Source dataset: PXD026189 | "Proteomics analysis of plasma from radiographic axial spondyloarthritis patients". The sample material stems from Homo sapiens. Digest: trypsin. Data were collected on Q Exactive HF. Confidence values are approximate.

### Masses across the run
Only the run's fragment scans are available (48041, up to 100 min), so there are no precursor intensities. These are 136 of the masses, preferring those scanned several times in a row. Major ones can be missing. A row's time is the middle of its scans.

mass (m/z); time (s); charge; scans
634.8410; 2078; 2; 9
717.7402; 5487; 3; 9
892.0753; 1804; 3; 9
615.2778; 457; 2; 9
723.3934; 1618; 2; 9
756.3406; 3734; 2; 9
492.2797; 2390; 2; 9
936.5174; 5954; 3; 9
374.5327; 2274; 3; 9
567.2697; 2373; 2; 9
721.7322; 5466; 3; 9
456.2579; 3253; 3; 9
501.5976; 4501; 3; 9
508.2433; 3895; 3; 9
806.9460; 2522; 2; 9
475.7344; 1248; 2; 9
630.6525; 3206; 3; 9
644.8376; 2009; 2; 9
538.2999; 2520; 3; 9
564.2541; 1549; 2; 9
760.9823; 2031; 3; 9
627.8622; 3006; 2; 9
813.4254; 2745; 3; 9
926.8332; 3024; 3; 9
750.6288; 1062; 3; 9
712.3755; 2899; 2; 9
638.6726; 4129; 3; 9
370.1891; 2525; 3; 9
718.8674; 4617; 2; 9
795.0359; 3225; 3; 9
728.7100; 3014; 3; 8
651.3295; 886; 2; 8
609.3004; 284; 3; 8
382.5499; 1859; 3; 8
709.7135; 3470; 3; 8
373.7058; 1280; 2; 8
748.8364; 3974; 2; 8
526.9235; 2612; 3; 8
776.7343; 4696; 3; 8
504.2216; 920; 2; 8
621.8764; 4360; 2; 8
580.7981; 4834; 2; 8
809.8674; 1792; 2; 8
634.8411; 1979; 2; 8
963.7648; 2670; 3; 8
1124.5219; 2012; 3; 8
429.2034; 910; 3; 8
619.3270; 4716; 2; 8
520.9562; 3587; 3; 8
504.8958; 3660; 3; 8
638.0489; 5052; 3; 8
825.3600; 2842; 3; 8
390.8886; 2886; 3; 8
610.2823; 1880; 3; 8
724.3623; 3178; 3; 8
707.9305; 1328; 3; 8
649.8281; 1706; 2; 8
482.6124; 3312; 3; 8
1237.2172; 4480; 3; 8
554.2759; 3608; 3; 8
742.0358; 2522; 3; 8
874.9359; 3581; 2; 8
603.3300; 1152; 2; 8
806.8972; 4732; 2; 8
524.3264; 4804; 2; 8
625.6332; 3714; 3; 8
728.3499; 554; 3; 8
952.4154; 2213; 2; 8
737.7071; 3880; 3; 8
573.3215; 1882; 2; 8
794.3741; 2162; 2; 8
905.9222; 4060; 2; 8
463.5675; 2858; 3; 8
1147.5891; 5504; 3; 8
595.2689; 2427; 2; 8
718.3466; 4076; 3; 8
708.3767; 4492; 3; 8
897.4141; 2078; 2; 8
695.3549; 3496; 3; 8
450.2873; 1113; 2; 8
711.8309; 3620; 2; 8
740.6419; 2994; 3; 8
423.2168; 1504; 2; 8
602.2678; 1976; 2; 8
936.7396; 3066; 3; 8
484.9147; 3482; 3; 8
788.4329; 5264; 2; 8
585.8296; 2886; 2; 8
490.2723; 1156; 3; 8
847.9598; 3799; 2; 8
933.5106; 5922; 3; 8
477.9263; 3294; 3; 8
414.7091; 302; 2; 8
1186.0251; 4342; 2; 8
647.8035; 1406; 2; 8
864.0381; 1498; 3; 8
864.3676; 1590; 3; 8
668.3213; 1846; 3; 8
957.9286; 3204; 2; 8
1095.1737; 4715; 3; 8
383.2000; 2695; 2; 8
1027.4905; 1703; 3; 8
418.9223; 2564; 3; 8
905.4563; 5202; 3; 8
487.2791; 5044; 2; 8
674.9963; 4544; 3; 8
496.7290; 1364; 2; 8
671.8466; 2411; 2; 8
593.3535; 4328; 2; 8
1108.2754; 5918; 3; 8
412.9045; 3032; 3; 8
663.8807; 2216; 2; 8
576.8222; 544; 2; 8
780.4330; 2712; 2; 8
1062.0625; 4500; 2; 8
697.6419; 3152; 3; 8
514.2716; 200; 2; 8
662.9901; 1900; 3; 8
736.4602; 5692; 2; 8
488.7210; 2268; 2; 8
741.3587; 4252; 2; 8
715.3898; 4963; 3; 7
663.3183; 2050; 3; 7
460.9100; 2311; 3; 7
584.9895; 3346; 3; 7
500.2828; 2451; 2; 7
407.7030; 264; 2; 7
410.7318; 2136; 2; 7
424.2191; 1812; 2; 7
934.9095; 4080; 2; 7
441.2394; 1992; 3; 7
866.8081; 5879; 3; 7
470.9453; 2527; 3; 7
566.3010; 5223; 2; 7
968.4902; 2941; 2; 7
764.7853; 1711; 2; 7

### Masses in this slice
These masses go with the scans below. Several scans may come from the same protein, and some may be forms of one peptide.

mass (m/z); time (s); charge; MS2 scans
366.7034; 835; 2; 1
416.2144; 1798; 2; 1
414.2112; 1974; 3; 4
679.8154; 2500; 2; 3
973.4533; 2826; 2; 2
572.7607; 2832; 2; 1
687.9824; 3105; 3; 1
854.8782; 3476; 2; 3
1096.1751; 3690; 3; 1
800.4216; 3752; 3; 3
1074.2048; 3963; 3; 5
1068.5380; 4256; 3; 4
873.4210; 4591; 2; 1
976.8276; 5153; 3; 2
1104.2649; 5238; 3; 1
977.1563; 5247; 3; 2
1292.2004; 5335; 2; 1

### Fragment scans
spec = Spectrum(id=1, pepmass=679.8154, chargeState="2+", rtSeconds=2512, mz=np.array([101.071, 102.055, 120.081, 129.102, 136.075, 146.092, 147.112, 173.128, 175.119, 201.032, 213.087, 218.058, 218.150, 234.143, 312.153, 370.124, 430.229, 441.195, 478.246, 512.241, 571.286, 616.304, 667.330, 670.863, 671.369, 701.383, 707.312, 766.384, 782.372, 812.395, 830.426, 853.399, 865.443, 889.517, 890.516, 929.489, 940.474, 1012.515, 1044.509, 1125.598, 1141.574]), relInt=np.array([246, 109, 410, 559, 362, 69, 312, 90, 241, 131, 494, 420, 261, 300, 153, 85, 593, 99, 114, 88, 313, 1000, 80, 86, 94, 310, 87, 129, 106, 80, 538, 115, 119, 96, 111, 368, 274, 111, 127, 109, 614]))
Peptide call: GC(cam)PDVQ(deam)ASLPDAK
Confidence in the match: confident
From: N-acetylmuramoyl-L-alanine amidase (PGLYRP2, Q96PD5)
Marked peaks: 147.11 y1; 218.15 y2; 430.23 y4; 701.38 y7; 830.43 y8; 929.49 y9; 1044.51 y10; 1141.57 y11; 571.29 y11++; 218.06 b2; 129.10 y1-H2O; 312.15 internal-PDV; 441.20 internal-PDVQ(deam)

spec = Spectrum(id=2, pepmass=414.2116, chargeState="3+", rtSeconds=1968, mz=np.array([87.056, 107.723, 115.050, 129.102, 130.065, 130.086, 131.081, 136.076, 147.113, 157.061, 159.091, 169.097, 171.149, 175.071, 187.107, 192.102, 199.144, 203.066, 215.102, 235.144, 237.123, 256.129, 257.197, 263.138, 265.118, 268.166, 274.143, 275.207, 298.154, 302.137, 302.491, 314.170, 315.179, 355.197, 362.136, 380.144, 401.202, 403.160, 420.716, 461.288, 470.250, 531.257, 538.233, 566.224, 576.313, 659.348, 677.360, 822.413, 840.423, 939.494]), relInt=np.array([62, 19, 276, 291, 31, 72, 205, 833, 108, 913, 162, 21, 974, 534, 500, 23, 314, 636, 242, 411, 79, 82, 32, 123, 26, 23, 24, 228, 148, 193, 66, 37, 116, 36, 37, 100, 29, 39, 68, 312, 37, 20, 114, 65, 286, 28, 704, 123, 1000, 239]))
Peptide call: SDVVYTDWKK
Confidence in the match: confident
From: Alpha-1-acid glycoprotein 1 (ORM1, P02763)
Marked peaks: 147.11 y1; 275.21 y2; 461.29 y3; 576.31 y4; 677.36 y5; 840.42 y6; 420.72 y6++; 939.49 y7; 470.25 y7++; 203.07 b2; 302.14 b3; 401.20 b4; 129.10 y1-H2O; 130.09 y1-NH3; 257.20 y2-H2O; 659.35 y5-H2O; 822.41 y6-H2O; 175.07 a2; 274.14 a3; 171.15 internal-VV-CO; 187.11 internal-DV-CO; 199.14 internal-VV; 215.10 internal-DV; 235.14 internal-VY-CO; 237.12 internal-YT-CO; 263.14 internal-VY; 265.12 internal-YT; 314.17 internal-DVV; 315.18 internal-WK; 362.14 internal-YTD-H2O; 380.14 internal-YTD; 403.16 internal-TDW; 531.26 internal-TDWK; 566.22 internal-YTDW; 136.08 Imm-Y; 159.09 Imm-W

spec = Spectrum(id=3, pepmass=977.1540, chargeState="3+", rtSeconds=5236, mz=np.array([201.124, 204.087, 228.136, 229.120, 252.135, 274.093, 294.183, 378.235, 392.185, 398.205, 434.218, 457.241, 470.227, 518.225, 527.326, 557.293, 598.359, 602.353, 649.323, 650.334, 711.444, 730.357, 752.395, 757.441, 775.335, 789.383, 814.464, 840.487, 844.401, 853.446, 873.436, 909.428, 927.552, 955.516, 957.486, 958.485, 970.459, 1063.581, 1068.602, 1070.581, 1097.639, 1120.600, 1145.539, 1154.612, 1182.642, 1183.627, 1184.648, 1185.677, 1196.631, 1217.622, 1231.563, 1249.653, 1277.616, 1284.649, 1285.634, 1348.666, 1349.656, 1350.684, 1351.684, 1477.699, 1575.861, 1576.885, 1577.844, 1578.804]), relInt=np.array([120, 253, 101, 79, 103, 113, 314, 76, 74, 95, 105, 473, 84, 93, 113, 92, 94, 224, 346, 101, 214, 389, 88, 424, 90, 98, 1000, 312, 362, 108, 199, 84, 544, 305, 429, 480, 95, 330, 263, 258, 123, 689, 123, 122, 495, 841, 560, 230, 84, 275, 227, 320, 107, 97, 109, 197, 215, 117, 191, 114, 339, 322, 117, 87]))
Peptide call: GLIKDALEN(deam)IDPATQMM(ox)ILNC(cam)IYFK with an M+1 precursor
Confidence in the match: likely
Other possibilities: GLIKDALEN(deam)IDPATQ(deam)MM(ox)ILNC(cam)IYFK, unlikely
From: Heparin cofactor 2 (SERPIND1, P05546)
Marked peaks, taking the likeliest candidate: 294.18 y2; 457.24 y3; 730.36 y5; 844.40 y6; 957.49 y7; 1070.58 y8; 1217.62 y9; 1348.67 y10; 789.38 y12++; 873.44 y14++; 527.33 b5; 598.36 b6; 711.44 b7; 840.49 b8; 955.52 b9; 1068.60 b10; 1183.63 b11; 1351.68 b13; 1284.65 y10-CH4SO; 398.21 internal-PATQ; 958.49 y7 13C

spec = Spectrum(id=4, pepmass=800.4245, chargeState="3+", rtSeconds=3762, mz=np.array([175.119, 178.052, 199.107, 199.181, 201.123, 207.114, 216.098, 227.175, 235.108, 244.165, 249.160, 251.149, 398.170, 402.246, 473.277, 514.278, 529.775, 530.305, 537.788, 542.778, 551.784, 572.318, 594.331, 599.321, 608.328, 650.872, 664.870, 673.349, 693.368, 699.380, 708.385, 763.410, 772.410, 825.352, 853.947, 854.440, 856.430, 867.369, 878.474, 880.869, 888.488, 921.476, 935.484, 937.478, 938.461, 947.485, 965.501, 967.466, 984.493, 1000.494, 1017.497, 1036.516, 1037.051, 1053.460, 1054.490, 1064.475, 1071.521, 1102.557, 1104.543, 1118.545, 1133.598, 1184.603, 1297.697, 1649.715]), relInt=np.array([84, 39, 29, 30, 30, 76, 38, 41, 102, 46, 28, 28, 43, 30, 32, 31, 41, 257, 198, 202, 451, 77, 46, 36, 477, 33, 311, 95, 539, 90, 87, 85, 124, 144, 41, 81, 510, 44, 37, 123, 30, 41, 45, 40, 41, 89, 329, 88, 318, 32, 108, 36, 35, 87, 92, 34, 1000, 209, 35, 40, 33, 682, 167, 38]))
Peptide call: TPEPRPSLSHLLSQYYGAGVAR
Confidence in the match: confident
From: N-acetylmuramoyl-L-alanine amidase (PGLYRP2, Q96PD5)
Marked peaks: 175.12 y1; 402.25 y4; 473.28 y5; 530.31 y6; 693.37 y7; 856.43 y8; 984.49 y9; 1071.52 y10; 1184.60 y11; 1297.70 y12; 199.11 b2; 878.47 b8; 965.50 b9; 1102.56 b10; 551.78 b10++; 608.33 b11++; 664.87 b12++; 708.39 b13++; 772.41 b14++; 853.95 b15++; 935.48 b16++; 967.47 y9-NH3; 1054.49 y10-NH3; 947.49 b9-H2O; 542.78 b10-H2O++; 599.32 b11-H2O++; 699.38 b13-H2O++; 763.41 b14-H2O++; 199.18 internal-LL-CO; 201.12 internal-SL; 216.10 internal-SQ; 227.18 internal-LL; 251.15 internal-HL

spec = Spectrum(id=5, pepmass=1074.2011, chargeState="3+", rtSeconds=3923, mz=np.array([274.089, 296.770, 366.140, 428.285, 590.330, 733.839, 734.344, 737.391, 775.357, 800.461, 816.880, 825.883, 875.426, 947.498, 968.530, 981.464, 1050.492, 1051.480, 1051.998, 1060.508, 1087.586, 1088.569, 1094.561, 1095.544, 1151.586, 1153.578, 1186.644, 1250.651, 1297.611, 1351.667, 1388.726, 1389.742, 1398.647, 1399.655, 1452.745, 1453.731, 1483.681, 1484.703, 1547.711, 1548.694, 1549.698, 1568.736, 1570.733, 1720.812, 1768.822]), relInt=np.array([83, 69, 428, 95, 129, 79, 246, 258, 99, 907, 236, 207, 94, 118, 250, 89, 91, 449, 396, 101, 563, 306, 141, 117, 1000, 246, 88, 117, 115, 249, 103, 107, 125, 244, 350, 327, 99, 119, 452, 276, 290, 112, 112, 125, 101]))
Peptide call: HQGTITVN(deam)EEGTQATTVTTVGFM(ox)PLSTQVR
Confidence in the match: likely
Other possibilities: HQGTITVNEEGTQ(deam)ATTVTTVGFM(ox)PLSTQVR, unlikely; HQ(deam)GTITVNEEGTQATTVTTVGFM(ox)PLSTQVR, unlikely
From: Heparin cofactor 2 (SERPIND1, P05546)
Marked peaks, taking the likeliest candidate: 590.33 y5; 800.46 y7; 947.50 y8; 1094.56 y9; 1151.59 y10; 1250.65 y11; 1452.75 y13; 737.39 b7; 981.46 b9; 734.34 b14++; 1568.74 b15; 1768.82 b17; 1087.59 y10-CH4SO

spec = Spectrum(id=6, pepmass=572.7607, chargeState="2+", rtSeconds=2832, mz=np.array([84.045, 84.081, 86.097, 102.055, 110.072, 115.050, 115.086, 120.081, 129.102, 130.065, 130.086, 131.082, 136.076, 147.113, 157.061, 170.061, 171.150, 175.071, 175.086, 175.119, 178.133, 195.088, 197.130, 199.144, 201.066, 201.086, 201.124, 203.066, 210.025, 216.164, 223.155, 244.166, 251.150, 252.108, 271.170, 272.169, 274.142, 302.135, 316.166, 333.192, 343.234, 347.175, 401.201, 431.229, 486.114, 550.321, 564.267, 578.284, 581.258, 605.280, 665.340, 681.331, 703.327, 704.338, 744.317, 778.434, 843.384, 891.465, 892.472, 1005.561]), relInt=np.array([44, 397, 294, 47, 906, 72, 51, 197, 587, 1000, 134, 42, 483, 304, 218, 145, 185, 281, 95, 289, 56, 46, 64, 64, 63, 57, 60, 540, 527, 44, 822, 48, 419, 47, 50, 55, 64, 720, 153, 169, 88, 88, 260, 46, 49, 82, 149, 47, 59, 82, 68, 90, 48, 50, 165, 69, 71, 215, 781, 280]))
Peptide call: unidentified

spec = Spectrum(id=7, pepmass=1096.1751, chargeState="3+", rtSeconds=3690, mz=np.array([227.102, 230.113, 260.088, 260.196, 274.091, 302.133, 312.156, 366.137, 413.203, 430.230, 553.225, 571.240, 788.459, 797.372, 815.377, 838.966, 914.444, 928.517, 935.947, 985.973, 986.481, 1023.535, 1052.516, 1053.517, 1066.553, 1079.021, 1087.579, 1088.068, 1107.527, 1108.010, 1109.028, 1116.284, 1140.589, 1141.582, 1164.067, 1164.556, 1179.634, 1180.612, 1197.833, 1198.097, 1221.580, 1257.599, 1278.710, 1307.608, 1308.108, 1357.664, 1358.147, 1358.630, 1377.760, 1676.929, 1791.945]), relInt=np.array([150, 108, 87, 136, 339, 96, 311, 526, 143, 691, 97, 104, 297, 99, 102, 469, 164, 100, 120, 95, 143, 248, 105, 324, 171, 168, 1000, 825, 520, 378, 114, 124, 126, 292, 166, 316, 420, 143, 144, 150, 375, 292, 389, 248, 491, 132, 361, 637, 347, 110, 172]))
Peptide call: DGSPDVTTADIGANTPDATKGC(cam)PDVQ(deam)ASLPDAK with an M+1 precursor
Confidence in the match: likely
Other possibilities: DGSPDVTTADIGAN(deam)TPDATKGC(cam)PDVQASLPDAK with an M+1 precursor, unlikely
From: N-acetylmuramoyl-L-alanine amidase (PGLYRP2, Q96PD5)
Marked peaks, taking the likeliest candidate: 430.23 y4; 1141.58 y11; 1358.63 y13; 935.95 y18++; 986.48 y19++; 1079.02 y21++; 1107.53 y22++; 1164.07 y23++; 1221.58 y24++; 1307.61 y26++; 1358.15 y27++; 260.09 b3; 571.24 b6; 413.20 y4-NH3; 553.23 b6-H2O; 312.16 internal-PDV; 1308.11 y26++ 13C

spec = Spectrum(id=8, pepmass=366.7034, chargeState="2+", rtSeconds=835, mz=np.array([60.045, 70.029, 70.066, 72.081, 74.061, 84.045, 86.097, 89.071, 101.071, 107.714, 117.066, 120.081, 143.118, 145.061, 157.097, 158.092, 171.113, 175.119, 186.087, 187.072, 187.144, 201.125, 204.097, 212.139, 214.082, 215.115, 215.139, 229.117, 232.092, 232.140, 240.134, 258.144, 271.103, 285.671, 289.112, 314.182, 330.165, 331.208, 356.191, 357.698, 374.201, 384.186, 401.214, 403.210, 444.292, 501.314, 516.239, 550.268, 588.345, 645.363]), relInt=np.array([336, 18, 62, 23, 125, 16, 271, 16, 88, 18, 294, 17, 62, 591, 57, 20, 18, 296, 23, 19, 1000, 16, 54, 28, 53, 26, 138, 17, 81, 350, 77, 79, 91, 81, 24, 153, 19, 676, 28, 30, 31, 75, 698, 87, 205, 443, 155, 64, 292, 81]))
Peptide call: SGSGLVGR
Confidence in the match: confident
From: Clusterin (CLU, P10909)
Marked peaks: 175.12 y1; 232.14 y2; 331.21 y3; 444.29 y4; 501.31 y5; 588.35 y6; 645.36 y7; 145.06 b2; 232.09 b3; 289.11 b4; 158.09 y1-NH3; 215.12 y2-NH3; 314.18 y3-NH3; 285.67 y6-H2O++; 214.08 b3-H2O; 271.10 b4-H2O; 384.19 b5-H2O; 60.05 a1; 117.07 a2; 204.10 a3; 357.70 p-H2O++; 143.12 internal-GL-CO; 157.10 internal-VG; 171.11 internal-GL; 240.13 internal-SGL-H2O; 258.14 internal-SGL; 72.08 Imm-V; 86.10 Imm-L/I

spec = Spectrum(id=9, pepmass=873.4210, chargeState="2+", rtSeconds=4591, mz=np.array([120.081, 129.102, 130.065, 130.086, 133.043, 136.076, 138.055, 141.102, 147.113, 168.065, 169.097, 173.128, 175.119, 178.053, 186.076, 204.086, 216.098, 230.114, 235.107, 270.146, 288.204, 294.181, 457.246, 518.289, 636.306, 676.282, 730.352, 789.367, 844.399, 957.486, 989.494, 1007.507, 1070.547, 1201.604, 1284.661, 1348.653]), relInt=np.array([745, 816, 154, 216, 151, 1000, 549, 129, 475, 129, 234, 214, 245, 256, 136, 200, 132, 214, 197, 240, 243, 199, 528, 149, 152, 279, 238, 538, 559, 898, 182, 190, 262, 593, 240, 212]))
Peptide call: PATQM(ox)MILNC(cam)IYFK
Confidence in the match: confident
From: Heparin cofactor 2 (SERPIND1, P05546)
Marked peaks: 147.11 y1; 294.18 y2; 457.25 y3; 730.35 y5; 844.40 y6; 957.49 y7; 1201.60 y9; 1348.65 y10; 169.10 b2; 270.15 b3; 676.28 b6; 789.37 b7; 129.10 y1-H2O; 130.09 y1-NH3; 141.10 a2; 230.11 internal-TQ; 120.08 Imm-F; 133.04 Imm-C(cam); 136.08 Imm-Y

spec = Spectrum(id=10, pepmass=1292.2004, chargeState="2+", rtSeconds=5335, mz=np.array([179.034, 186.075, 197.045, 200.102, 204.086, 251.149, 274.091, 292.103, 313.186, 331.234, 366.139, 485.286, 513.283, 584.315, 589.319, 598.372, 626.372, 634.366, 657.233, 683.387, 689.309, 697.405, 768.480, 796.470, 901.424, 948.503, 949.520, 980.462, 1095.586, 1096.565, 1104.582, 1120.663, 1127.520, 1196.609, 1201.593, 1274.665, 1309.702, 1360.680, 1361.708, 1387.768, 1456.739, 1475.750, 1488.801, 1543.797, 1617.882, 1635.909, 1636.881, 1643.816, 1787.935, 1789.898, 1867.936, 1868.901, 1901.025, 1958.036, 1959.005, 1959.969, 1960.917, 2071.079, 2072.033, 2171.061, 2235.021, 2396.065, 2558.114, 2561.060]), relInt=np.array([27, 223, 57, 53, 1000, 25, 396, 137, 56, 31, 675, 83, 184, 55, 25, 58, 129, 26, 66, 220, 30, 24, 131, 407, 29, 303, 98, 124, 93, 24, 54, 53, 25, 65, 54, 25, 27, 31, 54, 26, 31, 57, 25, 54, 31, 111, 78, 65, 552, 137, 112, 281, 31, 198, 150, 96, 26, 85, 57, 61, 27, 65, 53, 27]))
Peptide call: LVYHLGLPFSFLTFPYVEEAIK
Confidence in the match: confident
From: Selenoprotein P (SELENOP, P49908)
Marked peaks: 331.23 y3; 589.32 y5; 948.50 y8; 1095.59 y9; 1196.61 y10; 1309.70 y11; 1543.80 y13; 1787.94 y15; 1901.03 y16; 1958.04 y17; 2071.08 y18; 1104.58 y19++; 513.28 b4; 626.37 b5; 683.39 b6; 796.47 b7; 1387.77 b12; 1488.80 b13; 1635.91 b14; 1617.88 b14-H2O; 485.29 a4; 598.37 a5; 768.48 a7; 689.31 internal-PYVEEA

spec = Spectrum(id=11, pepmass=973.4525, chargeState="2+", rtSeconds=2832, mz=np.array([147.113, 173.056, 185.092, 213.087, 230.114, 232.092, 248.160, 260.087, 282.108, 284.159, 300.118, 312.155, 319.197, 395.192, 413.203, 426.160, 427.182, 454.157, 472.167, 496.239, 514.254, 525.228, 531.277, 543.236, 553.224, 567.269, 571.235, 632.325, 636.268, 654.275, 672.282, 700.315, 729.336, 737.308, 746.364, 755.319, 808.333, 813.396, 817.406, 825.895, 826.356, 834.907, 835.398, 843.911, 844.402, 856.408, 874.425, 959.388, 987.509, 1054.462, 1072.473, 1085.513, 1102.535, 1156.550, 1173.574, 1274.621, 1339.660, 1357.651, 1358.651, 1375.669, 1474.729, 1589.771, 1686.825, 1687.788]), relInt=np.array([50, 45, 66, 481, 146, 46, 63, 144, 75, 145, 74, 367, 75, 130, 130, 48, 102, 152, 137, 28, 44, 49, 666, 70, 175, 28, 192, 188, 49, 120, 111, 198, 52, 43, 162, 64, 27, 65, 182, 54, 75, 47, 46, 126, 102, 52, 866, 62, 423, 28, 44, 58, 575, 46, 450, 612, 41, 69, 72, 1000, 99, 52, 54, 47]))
Peptide call: DGSPDVTTADIGANTPDATK
Confidence in the match: confident
From: N-acetylmuramoyl-L-alanine amidase (PGLYRP2, Q96PD5)
Marked peaks: 147.11 y1; 248.16 y2; 319.20 y3; 531.28 y5; 632.33 y6; 746.36 y7; 817.41 y8; 874.43 y9; 987.51 y10; 1102.54 y11; 1173.57 y12; 1274.62 y13; 1375.67 y14; 1474.73 y15; 1589.77 y16; 1686.83 y17; 843.91 y17++; 173.06 b2; 260.09 b3; 472.17 b5; 571.24 b6; 672.28 b7; 959.39 b10; 1072.47 b11; 514.25 y5-NH3; 729.34 y7-NH3; 856.41 y9-H2O; 1085.51 y11-NH3; 1156.55 y12-NH3; 1357.65 y14-H2O; 1358.65 y14-NH3; 834.91 y17-H2O++; 835.40 y17-NH3++; 454.16 b5-H2O; 553.22 b6-H2O; 654.28 b7-H2O; 755.32 b8-H2O; 826.36 b9-H2O; 1054.46 b11-H2O; 232.09 a3; 543.24 a6; 185.09 internal-SP; 213.09 internal-PD; 282.11 internal-SPD-H2O; 300.12 internal-SPD; 312.16 internal-PDV; 413.20 internal-PDVT

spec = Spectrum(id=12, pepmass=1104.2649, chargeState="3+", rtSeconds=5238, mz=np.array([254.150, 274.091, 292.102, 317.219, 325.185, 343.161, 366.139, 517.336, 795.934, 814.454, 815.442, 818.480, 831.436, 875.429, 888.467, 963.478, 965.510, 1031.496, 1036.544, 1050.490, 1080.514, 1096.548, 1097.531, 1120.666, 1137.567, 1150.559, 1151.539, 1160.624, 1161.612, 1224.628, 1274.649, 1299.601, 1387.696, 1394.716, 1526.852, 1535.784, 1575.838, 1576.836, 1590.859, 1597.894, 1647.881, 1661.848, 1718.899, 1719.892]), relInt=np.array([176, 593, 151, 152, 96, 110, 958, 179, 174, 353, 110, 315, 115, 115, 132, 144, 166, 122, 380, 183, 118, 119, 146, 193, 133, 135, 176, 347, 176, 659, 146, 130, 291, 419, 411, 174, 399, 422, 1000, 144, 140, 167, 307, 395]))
Peptide call: VLKDQVNTFDNIFIAPVGISTAM(ox)GMISLGLK with an M+2 precursor
Confidence in the match: probable
From: Heparin cofactor 2 (SERPIND1, P05546)
Marked peaks: 317.22 y3; 517.34 y5; 818.48 y8; 965.51 y9; 1036.54 y10; 1224.63 y12; 1394.72 y14; 1590.86 y16; 795.93 y16++; 831.44 y17++; 1274.65 b11; 1387.70 b12; 1647.88 b14; 1718.90 b15; 1160.62 y12-CH4SO; 1526.85 y16-CH4SO; 1597.89 y17-CH4SO; 815.44 b14-H2O++; 254.15 internal-PVG; 325.19 internal-APVG; 343.16 internal-DQV; 1719.89 b15 13C

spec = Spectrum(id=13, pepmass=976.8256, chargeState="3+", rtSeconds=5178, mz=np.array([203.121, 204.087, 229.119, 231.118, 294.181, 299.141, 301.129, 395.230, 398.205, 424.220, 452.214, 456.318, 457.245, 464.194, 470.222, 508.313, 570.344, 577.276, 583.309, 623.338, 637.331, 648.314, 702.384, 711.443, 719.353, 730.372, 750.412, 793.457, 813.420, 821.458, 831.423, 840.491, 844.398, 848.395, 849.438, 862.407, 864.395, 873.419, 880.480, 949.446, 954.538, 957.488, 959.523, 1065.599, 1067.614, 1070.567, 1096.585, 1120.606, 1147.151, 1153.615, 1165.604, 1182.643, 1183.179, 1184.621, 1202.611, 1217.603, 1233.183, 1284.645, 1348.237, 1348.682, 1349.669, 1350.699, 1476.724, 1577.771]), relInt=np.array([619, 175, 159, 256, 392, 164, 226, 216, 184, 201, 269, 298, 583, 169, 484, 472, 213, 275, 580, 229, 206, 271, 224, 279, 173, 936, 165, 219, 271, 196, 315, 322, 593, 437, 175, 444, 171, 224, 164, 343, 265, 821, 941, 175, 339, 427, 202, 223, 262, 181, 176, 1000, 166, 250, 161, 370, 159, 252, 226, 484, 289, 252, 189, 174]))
Peptide call: GLIKDALENIDPATQMM(ox)ILNC(cam)IYFK with an M+1 precursor
Confidence in the match: probable
From: Heparin cofactor 2 (SERPIND1, P05546)
Marked peaks: 294.18 y2; 457.25 y3; 730.37 y5; 844.40 y6; 957.49 y7; 1070.57 y8; 1217.60 y9; 1476.72 y11; 1577.77 y12; 873.42 y14++; 711.44 b7; 840.49 b8; 954.54 b9; 1067.61 b10; 1182.64 b11; 1153.62 y9-CH4SO; 1284.65 y10-CH4SO; 1165.60 b11-NH3; 583.31 b11-NH3++; 398.21 internal-PATQ

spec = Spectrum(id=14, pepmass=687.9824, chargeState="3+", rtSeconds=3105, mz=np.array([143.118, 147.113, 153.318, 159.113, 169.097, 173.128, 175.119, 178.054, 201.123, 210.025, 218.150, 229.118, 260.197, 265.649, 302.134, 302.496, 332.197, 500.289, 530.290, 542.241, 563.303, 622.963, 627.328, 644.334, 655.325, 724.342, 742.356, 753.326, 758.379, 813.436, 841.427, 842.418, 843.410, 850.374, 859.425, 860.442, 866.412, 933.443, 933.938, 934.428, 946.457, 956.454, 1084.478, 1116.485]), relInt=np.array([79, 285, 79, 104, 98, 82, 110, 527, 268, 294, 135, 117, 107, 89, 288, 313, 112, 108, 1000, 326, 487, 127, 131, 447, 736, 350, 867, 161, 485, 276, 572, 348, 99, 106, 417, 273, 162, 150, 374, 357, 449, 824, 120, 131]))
Peptide call: C(pyrocam)REILSVDC(cam)STNNPSQAK
Confidence in the match: likely
From: Clusterin (CLU, P10909), if the peptide is right
Marked peaks: 147.11 y1; 218.15 y2; 530.29 y5; 265.65 y5++; 644.33 y6; 758.38 y7; 859.43 y8; 946.46 y9; 542.24 b4; 655.33 b5; 742.36 b6; 841.43 b7; 956.45 b8; 1116.49 b9; 201.12 y2-NH3; 724.34 b6-H2O; 627.33 a5; 302.13 internal-SVD

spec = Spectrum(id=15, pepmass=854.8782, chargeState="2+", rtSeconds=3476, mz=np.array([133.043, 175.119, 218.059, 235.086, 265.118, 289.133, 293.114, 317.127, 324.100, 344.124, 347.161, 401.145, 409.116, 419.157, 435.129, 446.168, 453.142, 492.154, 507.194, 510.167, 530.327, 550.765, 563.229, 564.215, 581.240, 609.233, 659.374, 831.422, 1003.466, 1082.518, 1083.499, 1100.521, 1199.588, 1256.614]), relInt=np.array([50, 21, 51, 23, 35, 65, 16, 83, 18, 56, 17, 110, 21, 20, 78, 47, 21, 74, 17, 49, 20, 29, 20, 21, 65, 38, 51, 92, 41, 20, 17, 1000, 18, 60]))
Peptide call: EYC(cam)GVPGDGDEELLR
Confidence in the match: confident
From: Protein AMBP (AMBP, P02760)
Marked peaks: 175.12 y1; 530.33 y4; 659.37 y5; 831.42 y7; 1003.47 y9; 1100.52 y10; 550.77 y10++; 1199.59 y11; 1256.61 y12; 293.11 b2; 453.14 b3; 510.17 b4; 609.23 b5; 1082.52 y10-H2O; 1083.50 y10-NH3; 435.13 b3-H2O; 492.15 b4-H2O; 265.12 a2; 581.24 a5; 218.06 internal-C(cam)G; 317.13 internal-C(cam)GV; 324.10 internal-YC(cam); 133.04 Imm-C(cam)

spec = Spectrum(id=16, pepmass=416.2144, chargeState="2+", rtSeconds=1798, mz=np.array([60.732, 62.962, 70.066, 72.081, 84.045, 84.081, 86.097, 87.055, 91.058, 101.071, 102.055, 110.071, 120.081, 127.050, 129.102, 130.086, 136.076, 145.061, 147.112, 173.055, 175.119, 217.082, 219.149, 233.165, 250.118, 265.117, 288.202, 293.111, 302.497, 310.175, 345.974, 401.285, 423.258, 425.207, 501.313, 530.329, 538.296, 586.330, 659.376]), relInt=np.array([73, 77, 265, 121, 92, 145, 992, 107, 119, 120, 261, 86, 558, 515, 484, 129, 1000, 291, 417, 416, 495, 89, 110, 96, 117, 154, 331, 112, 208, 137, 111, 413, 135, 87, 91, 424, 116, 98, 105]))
Against scan 15, the neutral mass is about 877.33 Da lighter. Shared peaks include that scan's y1, y4 and y5.
Peptide call: GDEELLR
Confidence in the match: confident
From: Protein AMBP (AMBP, P02760)
Marked peaks: 175.12 y1; 288.20 y2; 401.29 y3; 530.33 y4; 659.38 y5; 173.06 b2; 145.06 a2; 84.05 Imm-E-H2O; 86.10 Imm-L/I; 102.06 Imm-E

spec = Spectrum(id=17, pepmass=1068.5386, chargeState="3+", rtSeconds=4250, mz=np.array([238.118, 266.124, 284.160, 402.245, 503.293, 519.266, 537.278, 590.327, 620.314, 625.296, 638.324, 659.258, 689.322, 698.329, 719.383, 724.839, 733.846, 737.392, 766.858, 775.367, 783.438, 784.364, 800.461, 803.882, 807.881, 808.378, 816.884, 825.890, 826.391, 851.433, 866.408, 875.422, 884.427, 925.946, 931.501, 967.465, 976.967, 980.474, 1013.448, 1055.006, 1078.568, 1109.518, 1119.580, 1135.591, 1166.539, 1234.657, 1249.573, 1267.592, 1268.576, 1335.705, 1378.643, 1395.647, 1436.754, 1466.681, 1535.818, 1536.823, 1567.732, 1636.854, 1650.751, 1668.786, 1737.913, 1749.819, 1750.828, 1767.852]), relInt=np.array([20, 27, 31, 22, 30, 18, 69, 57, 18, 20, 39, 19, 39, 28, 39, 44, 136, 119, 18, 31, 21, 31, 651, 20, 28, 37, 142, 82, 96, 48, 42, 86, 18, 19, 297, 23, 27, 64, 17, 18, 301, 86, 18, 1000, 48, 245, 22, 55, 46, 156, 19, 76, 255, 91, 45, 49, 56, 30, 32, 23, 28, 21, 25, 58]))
Peptide call: HQGTITVNEEGTQATTVTTVGFMPLSTQVR
Confidence in the match: confident
From: Heparin cofactor 2 (SERPIND1, P05546)
Marked peaks: 402.25 y3; 503.29 y4; 590.33 y5; 800.46 y7; 931.50 y8; 1078.57 y9; 1135.59 y10; 1234.66 y11; 1335.71 y12; 1436.75 y13; 1535.82 y14; 1636.85 y15; 1737.91 y16; 266.12 b2; 537.28 b5; 638.32 b6; 737.39 b7; 851.43 b8; 980.47 b9; 1109.52 b10; 1166.54 b11; 1267.59 b12; 1395.65 b13; 698.33 b13++; 1466.68 b14; 733.85 b14++; 1567.73 b15; 784.36 b15++; 1668.79 b16; 1767.85 b17; 884.43 b17++; 783.44 y7-NH3; 519.27 b5-H2O; 620.31 b6-H2O; 719.38 b7-H2O; 1249.57 b12-H2O; 625.30 b12-H2O++; 689.32 b13-H2O++; 724.84 b14-H2O++; 775.37 b15-H2O++; 825.89 b16-H2O++; 1750.83 b17-NH3; 875.42 b17-H2O++; 925.95 b18-H2O++; 976.97 b19-NH3++; 1055.01 b21-NH3++; 826.39 b16-H2O++ 13C; 1536.82 y14 13C

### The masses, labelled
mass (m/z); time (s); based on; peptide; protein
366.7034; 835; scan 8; SGSGLVGR; CLU
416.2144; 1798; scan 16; GDEELLR; AMBP
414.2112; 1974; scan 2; SDVVYTDWKK; ORM1
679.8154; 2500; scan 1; GC(cam)PDVQ(deam)ASLPDAK; PGLYRP2
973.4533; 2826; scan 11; DGSPDVTTADIGANTPDATK; PGLYRP2
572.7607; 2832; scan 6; no label; -
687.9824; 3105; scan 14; C(pyrocam)REILSVDC(cam)STNNPSQAK (uncertain); CLU, if the peptide is right
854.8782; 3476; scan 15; EYC(cam)GVPGDGDEELLR; AMBP
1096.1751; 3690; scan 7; DGSPDVTTADIGANTPDATKGC(cam)PDVQ(deam)ASLPDAK with an M+1 precursor (uncertain); PGLYRP2
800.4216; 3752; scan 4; TPEPRPSLSHLLSQYYGAGVAR; PGLYRP2
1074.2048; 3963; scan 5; HQGTITVN(deam)EEGTQATTVTTVGFM(ox)PLSTQVR (site uncertain); SERPIND1
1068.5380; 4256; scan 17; HQGTITVNEEGTQATTVTTVGFMPLSTQVR; SERPIND1
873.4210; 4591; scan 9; PATQM(ox)MILNC(cam)IYFK; SERPIND1
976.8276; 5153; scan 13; GLIKDALENIDPATQMM(ox)ILNC(cam)IYFK with an M+1 precursor; SERPIND1
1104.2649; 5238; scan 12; VLKDQVNTFDNIFIAPVGISTAM(ox)GMISLGLK with an M+2 precursor; SERPIND1
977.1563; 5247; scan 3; GLIKDALEN(deam)IDPATQMM(ox)ILNC(cam)IYFK with an M+1 precursor (uncertain); SERPIND1
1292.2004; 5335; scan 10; LVYHLGLPFSFLTFPYVEEAIK; SELENOP

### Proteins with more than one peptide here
- Scans 1, 4, 7 and 11: 4 peptides of N-acetylmuramoyl-L-alanine amidase (PGLYRP2, Q96PD5). These scans cover residues 175-207 and 289-310 of its 576 residues.
- Scans 3, 5, 9, 12, 13 and 17: 4 peptides of Heparin cofactor 2 (SERPIND1, P05546). These scans cover residues 140-170, 272-296 and 439-468 of its 499 residues.
- Scans 15 and 16: 2 peptides of Protein AMBP (AMBP, P02760). These scans cover residues 335-349 of its 352 residues.